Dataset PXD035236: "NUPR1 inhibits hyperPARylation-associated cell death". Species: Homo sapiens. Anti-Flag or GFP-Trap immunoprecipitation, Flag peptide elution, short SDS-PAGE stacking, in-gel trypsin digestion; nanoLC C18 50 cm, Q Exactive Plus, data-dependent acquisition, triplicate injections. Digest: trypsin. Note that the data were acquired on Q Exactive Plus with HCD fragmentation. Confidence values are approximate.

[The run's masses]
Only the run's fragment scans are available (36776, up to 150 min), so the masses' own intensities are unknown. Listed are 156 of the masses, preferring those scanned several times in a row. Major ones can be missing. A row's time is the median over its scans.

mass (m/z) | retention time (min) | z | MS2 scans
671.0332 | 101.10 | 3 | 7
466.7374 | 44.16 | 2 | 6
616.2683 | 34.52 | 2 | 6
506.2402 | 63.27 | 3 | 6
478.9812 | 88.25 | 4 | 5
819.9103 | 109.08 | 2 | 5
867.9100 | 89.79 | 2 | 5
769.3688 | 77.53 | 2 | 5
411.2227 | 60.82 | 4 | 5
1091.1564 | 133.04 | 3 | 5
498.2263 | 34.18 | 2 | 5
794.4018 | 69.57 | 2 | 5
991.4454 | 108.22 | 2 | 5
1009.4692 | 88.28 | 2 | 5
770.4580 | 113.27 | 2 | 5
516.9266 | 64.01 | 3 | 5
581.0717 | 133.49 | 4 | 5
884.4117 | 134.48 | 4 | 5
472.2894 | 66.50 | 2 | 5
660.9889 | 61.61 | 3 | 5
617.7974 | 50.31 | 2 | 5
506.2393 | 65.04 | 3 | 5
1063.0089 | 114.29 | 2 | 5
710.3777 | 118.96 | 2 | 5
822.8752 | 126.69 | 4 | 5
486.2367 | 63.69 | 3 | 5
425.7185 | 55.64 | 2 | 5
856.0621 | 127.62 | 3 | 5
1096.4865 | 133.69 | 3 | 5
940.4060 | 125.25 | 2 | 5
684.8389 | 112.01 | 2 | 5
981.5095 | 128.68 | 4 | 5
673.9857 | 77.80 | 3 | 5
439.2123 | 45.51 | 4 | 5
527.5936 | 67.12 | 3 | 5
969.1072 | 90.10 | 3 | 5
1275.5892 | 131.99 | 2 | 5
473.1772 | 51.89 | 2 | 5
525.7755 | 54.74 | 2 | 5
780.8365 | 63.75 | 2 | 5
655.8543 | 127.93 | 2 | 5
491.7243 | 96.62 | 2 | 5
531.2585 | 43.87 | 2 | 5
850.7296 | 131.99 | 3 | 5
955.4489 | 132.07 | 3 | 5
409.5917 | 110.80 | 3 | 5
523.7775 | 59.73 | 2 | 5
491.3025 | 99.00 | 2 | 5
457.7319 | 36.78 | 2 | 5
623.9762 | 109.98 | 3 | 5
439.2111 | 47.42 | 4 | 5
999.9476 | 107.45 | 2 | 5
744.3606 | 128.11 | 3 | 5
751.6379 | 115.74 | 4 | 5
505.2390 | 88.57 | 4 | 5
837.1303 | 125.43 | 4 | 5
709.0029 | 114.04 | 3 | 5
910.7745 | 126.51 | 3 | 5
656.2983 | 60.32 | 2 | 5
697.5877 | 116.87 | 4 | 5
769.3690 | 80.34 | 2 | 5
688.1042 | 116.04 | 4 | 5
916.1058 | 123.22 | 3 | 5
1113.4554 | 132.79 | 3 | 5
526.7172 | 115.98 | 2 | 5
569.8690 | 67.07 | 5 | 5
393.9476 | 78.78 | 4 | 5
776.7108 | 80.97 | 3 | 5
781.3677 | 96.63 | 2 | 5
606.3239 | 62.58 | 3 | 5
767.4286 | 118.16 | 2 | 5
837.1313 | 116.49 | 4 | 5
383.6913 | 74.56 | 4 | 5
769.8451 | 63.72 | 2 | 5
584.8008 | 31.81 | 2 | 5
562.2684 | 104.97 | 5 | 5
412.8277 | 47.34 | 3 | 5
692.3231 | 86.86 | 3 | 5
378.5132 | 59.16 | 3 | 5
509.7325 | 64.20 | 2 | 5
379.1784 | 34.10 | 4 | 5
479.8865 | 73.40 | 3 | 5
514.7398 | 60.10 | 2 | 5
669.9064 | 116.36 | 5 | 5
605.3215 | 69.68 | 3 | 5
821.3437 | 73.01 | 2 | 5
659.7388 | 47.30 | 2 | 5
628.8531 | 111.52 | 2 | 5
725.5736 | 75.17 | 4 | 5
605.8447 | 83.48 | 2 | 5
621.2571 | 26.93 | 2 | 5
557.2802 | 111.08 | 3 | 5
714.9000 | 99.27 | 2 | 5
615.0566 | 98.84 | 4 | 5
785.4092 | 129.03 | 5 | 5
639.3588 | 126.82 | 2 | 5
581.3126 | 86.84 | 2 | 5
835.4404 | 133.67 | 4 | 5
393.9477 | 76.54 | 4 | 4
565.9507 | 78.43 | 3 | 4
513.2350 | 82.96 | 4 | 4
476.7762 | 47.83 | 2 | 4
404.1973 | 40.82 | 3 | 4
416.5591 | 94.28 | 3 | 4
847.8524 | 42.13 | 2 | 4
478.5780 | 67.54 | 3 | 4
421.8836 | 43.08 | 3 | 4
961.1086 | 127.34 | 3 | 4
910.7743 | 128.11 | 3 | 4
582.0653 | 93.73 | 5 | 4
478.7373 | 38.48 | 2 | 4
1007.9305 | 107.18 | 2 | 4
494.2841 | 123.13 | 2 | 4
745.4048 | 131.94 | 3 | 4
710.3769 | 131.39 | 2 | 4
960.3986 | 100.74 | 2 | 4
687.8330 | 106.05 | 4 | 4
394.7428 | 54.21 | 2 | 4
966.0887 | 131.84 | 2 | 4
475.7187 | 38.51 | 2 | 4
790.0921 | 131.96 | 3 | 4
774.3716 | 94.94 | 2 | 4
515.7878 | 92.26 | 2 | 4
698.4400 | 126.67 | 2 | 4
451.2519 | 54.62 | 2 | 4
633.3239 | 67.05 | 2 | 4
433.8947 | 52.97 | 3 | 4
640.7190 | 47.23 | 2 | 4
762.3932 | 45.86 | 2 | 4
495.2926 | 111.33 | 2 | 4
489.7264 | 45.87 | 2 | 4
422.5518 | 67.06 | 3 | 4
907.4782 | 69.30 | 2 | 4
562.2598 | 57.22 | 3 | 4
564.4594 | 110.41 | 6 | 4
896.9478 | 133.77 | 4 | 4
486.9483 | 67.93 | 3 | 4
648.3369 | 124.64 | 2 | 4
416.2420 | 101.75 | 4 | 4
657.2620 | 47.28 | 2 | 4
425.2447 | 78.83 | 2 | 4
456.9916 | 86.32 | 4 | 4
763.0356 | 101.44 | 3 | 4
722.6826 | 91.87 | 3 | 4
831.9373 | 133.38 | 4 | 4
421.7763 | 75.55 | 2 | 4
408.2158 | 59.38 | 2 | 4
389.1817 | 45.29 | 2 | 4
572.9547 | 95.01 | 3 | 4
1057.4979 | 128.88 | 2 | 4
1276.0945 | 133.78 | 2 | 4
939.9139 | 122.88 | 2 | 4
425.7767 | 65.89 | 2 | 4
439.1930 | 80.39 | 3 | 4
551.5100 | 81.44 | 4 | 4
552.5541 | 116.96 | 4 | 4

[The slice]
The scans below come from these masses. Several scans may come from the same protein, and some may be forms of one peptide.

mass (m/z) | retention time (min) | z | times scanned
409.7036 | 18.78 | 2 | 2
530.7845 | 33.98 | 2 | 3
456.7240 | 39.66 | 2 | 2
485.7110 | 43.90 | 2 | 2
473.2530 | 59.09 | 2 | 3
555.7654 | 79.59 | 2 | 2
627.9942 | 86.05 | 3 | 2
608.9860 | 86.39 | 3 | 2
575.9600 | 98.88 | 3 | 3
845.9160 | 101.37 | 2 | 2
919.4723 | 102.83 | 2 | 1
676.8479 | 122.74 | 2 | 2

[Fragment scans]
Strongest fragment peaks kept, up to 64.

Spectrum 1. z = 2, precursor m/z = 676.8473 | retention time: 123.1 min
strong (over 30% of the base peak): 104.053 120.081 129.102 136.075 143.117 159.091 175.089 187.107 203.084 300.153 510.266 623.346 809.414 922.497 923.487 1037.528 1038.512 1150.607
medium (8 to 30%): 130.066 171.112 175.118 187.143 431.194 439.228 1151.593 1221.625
Leading candidate: MALDIE[Carbamidomethyl]IATYR [90%]
From: Vimentin (VIM, P08670) (or a close relative)
Peaks accounted for: 203.08 = b2; 809.41 = y6; 1037.53 = y8; 922.50 = y7; 175.09 = a2; 623.35 = y5; 1150.61 = y9; 510.27 = y4; 136.08 = Y immonium; 300.15 = int(IE[Carbamidomethyl]); 104.05 = M immonium; 431.19 = b4; 439.23 = y3; 175.12 = y1

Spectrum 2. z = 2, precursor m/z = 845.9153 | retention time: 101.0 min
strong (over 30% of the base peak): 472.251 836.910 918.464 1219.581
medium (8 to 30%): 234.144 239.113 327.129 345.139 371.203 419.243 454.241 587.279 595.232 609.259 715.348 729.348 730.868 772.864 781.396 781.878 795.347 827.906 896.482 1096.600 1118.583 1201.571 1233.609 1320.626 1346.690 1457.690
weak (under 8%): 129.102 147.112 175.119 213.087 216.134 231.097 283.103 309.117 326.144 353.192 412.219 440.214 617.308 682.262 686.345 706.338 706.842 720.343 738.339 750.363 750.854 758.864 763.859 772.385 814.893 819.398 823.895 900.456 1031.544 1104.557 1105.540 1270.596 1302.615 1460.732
Leading candidate: ETNLDSLPLVDTHSK + a sodium ion in place of a proton (+21.982 Da) (site open) [90%]
From: Vimentin (VIM, P08670)
Peaks accounted for: 836.91 = prec-H2O++; 1219.58 = b11; 472.25 = y4; 234.14 = y2; 1233.61 = y11; 772.86 = b14++; 595.23 = b5; 730.87 = y13++; 896.48 = y8; 1320.63 = b12; 327.13 = b3-H2O; 371.20 = y3; 345.14 = b3; 781.40 = y14++; 729.35 = b13++; 795.35 = b7; 239.11 = int(TH); 1096.60 = y10; 1457.69 = b13; 587.28 = y5; 454.24 = y4-H2O; 1201.57 = b11-H2O; 1346.69 = y12; 1302.62 = b12-H2O; 763.86 = b14-H2O++; 1104.56 = b10; 720.34 = b13-H2O++; 440.21 = b4-H2O; 213.09 = b2-H2O; 216.13 = y2-H2O; 326.14 = int(THS); 129.10 = y1-H2O; 353.19 = y3-H2O; 772.39 = y14-H2O++; 682.26 = b6; 231.10 = b2; 1460.73 = y13; 686.35 = y6; 147.11 = y1; 617.31 = y11++

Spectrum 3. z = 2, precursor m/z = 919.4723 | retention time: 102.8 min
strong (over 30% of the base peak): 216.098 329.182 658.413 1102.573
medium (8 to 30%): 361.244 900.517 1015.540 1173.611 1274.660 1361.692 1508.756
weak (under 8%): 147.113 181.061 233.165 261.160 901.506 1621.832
Leading candidate: no confident match

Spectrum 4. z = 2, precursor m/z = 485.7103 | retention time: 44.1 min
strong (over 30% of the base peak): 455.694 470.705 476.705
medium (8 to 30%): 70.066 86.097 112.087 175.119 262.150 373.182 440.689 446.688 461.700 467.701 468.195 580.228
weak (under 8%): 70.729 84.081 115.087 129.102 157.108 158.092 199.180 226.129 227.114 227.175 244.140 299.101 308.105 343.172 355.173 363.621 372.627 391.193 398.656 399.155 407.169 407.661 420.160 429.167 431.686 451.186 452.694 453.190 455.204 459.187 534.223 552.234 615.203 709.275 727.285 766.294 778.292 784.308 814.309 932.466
Leading candidate: unidentified

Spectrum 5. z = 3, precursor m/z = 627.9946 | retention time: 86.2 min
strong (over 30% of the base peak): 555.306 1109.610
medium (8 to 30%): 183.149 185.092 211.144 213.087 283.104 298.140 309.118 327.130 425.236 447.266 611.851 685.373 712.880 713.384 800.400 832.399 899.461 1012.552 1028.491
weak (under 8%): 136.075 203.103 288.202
Leading candidate: ETNLDSLPLVDTHSK[Carbamidomethyl]R [65%]; else another sequence or form [35%]
From: Vimentin (VIM, P08670), if the peptide is right
Peaks accounted for: 555.31 = y9++; 1109.61 = y9; 327.13 = b3-H2O; 800.40 = y6; 713.38 = y12++ isotope; 685.37 = y5; 712.88 = y12++; 899.46 = y7; 611.85 = y10++; 211.14 = int(LP); 1012.55 = y8; 447.27 = y3; 183.15 = int(LP-CO); 213.09 = b2-H2O; 425.24 = int(PLVD); 203.10 = a2

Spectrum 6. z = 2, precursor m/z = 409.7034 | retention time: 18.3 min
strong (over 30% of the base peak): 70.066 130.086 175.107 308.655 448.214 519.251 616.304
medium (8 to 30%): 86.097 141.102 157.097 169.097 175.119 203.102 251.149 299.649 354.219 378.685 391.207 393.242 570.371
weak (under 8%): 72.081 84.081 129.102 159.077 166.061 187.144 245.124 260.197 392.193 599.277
Leading candidate: TTPASGER [99%]
From: Nucleoprotein TPR (TPR, P12270)
Peaks accounted for: 308.66 = y6++; 616.30 = y6; 70.07 = P immonium; 448.21 = y4; 175.11 = a2; 519.25 = y5; 203.10 = b2; 175.12 = y1; 141.10 = int(PA-CO); 169.10 = int(PA); 299.65 = y6-H2O++; 599.28 = y6-NH3; 159.08 = int(AS)

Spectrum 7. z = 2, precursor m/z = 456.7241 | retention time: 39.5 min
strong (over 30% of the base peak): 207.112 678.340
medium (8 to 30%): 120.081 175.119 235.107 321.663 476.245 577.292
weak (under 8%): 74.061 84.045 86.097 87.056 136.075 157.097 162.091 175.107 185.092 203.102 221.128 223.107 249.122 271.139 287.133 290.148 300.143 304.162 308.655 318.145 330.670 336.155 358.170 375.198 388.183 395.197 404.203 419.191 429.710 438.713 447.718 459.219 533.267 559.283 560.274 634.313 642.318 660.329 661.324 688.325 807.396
Leading candidate: YATSVSER [98%]
From: Rab11 family-interacting protein 1 (RAB11FIP1, Q6WKZ4)
Peaks accounted for: 207.11 = a2; 678.34 = y6; 577.29 = y5; 235.11 = b2; 175.12 = y1; 447.72 = prec-H2O++; 74.06 = T immonium; 336.16 = b3; 136.08 = Y immonium; 660.33 = y6-H2O; 318.15 = b3-H2O; 304.16 = y2; 287.13 = y2-NH3; 84.05 = E-H2O immonium; 559.28 = y5-H2O; 330.67 = y6-H2O++

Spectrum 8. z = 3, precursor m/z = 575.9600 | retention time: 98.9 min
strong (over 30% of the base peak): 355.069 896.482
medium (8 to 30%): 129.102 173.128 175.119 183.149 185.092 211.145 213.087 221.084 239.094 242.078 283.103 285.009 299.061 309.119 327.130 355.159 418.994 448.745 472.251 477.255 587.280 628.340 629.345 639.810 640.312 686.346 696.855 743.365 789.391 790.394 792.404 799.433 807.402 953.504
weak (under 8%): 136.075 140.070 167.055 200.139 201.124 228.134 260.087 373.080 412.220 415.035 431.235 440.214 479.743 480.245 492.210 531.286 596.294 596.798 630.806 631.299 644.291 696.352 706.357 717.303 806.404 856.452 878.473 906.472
Compared with scan 2, this peptide measures about 35.04 Da heavier. The peaks in common include scan 2's y4, y5, y6 and y8. Shifted by that mass: that scan's b6 to 717.30.
Leading candidate: ETNLD[Carbamidomethyl]SLPLVDTHSK [70%]; else another sequence or form [30%]
From: Vimentin (VIM, P08670), if the peptide is right
Peaks accounted for: 896.48 = y8; 448.75 = y8++; 686.35 = y6; 327.13 = b3-H2O; 587.28 = y5; 799.43 = y7; 213.09 = b2-H2O; 129.10 = y1-H2O; 472.25 = y4; 440.21 = b4-H2O; 717.30 = b6; 878.47 = y8-H2O

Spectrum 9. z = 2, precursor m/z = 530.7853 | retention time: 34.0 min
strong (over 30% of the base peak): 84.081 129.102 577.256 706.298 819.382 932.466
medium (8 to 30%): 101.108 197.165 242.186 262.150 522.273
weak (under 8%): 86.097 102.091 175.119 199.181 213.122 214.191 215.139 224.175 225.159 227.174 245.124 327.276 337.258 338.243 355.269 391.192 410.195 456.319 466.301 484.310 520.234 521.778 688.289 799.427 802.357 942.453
Leading candidate: KLLEGEESR [99%]
From: Vimentin (VIM, P08670) (or a close relative)
Peaks accounted for: 819.38 = y7; 84.08 = K-NH3 immonium; 932.47 = y8; 706.30 = y6; 577.26 = y5; 262.15 = y2; 101.11 = a1; 522.27 = prec-NH3++; 242.19 = b2; 225.16 = b2-NH3; 224.18 = b2-H2O; 86.10 = L/I immonium; 355.27 = b3; 337.26 = b3-H2O; 391.19 = y3; 521.78 = prec-H2O++; 175.12 = y1; 688.29 = y6-H2O; 484.31 = b4; 199.18 = int(LL-CO); 214.19 = a2; 327.28 = a3; 338.24 = b3-NH3; 520.23 = y4; 227.17 = int(LL); 410.20 = y7++; 466.30 = b4-H2O; 802.36 = y7-NH3; 245.12 = y2-NH3; 456.32 = a4

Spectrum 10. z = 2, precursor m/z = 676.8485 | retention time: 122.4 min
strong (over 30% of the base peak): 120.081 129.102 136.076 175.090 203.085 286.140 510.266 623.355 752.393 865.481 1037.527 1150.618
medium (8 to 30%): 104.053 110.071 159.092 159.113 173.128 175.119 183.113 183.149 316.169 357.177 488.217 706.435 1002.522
The same precursor as scan 1. A modification may sit on another residue here, which would move the fragments between the two sites. Shared peaks include scan 1's b2, y1, y4, y5, y8 and y9.
Leading candidate: MALD[Carbamidomethyl]IEIATYR [90%]
From: Vimentin (VIM, P08670) (or a close relative)
Peaks accounted for: 1037.53 = y8; 752.39 = y6; 865.48 = y7; 203.09 = b2; 136.08 = Y immonium; 286.14 = int(LD[Carbamidomethyl]); 175.09 = a2; 1150.62 = y9; 623.36 = y5; 510.27 = y4; 175.12 = y1; 104.05 = M immonium; 488.22 = b4; 316.17 = b3; 357.18 = int(ALD[Carbamidomethyl])

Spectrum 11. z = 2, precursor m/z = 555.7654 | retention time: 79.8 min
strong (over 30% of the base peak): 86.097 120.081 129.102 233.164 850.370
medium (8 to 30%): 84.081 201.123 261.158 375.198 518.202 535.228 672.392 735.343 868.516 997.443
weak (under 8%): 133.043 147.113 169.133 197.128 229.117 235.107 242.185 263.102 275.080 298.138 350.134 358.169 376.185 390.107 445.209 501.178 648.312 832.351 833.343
Leading candidate: LFDSIC[Carbamidomethyl]NNK [99%]
From: Guanine nucleotide-binding protein G(i) subunit alpha-3 (GNAI3, P08754) (or a close relative)
Peaks accounted for: 86.10 = L/I immonium; 233.16 = a2; 850.37 = b7; 120.08 = F immonium; 129.10 = y1-H2O; 535.23 = y4; 735.34 = y6; 261.16 = b2; 997.44 = y8; 201.12 = int(SI); 375.20 = y3; 84.08 = K-NH3 immonium; 518.20 = y4-NH3; 833.34 = b7-NH3; 648.31 = y5; 376.19 = b3; 263.10 = int(FD); 133.04 = C(cam) immonium; 445.21 = b4-H2O; 147.11 = y1; 275.08 = int(C[Carbamidomethyl]N); 350.13 = int(FDS); 235.11 = int(FD-CO); 358.17 = y3-NH3

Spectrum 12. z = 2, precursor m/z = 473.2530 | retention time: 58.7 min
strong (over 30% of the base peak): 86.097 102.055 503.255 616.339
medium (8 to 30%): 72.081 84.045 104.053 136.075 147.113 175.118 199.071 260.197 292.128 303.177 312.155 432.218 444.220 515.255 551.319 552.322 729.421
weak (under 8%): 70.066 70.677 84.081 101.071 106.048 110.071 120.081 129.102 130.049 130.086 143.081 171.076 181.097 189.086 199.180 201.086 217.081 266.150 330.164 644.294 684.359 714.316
Leading candidate: ESLLAEQR [99%]
From: Nucleoprotein TPR (TPR, P12270)
Peaks accounted for: 86.10 = L/I immonium; 503.26 = y4; 102.06 = a1; 616.34 = y5; 84.05 = E-H2O immonium; 303.18 = y2; 432.22 = y3; 199.07 = b2-H2O; 175.12 = y1; 729.42 = y6; 312.16 = b3-H2O; 217.08 = b2; 189.09 = a2; 101.07 = Q immonium; 201.09 = int(AE); 330.16 = b3

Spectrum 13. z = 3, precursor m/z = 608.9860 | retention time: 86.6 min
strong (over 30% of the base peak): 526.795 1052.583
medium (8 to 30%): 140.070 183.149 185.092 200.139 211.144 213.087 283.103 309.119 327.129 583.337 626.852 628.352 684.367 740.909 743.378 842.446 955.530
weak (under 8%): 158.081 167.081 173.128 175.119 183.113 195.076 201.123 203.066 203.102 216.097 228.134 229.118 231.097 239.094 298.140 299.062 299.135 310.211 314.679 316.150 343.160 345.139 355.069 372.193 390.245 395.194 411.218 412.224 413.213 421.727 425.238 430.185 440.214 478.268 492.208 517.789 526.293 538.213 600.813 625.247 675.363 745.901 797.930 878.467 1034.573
Compared with scan 2, the neutral mass is about 134.12 Da heavier. Shared peaks include that scan's b2 and b3. Moved by the same mass, divided by the ion's charge: that scan's y11++ to 684.37 (y12++ here), y13++ to 797.93 (y14++ here).
Leading candidate: ETNLDSLPLVDTHSKR [99%]
From: Vimentin (VIM, P08670)
Peaks accounted for: 526.80 = y9++; 1052.58 = y9; 327.13 = b3-H2O; 684.37 = y12++; 743.38 = y6; 842.45 = y7; 626.85 = y11++; 628.35 = y5; 183.15 = int(LP-CO); 213.09 = b2-H2O; 583.34 = y10++; 211.14 = int(LP); 955.53 = y8; 200.14 = int(NL-CO); 740.91 = y13++; 298.14 = int(LDS-H2O); 175.12 = y1; 440.21 = b4-H2O; 203.10 = a2; 228.13 = int(NL); 421.73 = y7++; 345.14 = b3; 517.79 = y9-H2O++; 316.15 = int(LDS); 478.27 = y8++; 231.10 = b2; 425.24 = int(PLVD); 797.93 = y14++; 675.36 = y12-H2O++; 173.13 = int(SL-CO); 390.25 = y3; 216.10 = int(TN); 203.07 = int(DS); 310.21 = int(PLV); 343.16 = int(NLD); 372.19 = y6++; 314.68 = y5++; 229.12 = int(LD); 183.11 = int(SL-H2O); 1034.57 = y9-H2O; 201.12 = int(SL); 413.21 = y7-NH3++

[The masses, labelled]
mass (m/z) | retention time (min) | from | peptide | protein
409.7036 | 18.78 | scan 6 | TTPASGER | TPR
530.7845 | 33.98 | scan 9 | KLLEGEESR | VIM (or a close relative)
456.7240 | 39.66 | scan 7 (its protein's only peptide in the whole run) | YATSVSER | RAB11FIP1 (rests on one peptide)
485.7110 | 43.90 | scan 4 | unknown | -
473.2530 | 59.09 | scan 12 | ESLLAEQR | TPR
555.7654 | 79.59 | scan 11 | LFDSIC[Carbamidomethyl]NNK | GNAI3 (or a close relative)
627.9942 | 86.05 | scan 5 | ETNLDSLPLVDTHSK[Carbamidomethyl]R (uncertain) | VIM, if the peptide is right
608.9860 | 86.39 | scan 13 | ETNLDSLPLVDTHSKR | VIM
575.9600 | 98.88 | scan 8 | ETNLD[Carbamidomethyl]SLPLVDTHSK (uncertain) | VIM, if the peptide is right
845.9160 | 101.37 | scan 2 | ETNLDSLPLVDTHSK + a sodium ion in place of a proton (+21.982 Da) (site open) | VIM
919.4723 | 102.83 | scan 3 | unknown | -
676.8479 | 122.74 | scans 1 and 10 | MALD[Carbamidomethyl]IEIATYR | VIM (or a close relative)

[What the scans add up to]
- Scans 1, 2, 9, 10 and 13: 4 peptides of Vimentin (VIM, P08670). These scans cover residues 391-410 and 425-440 of its 466 residues. 2 of the peptides could also come from a close relative. Scans 5 and 8 may belong here too.
- Scans 6 and 12: 2 peptides of Nucleoprotein TPR (TPR, P12270). These scans cover residues 803-810 and 1649-1656 of its 2363 residues.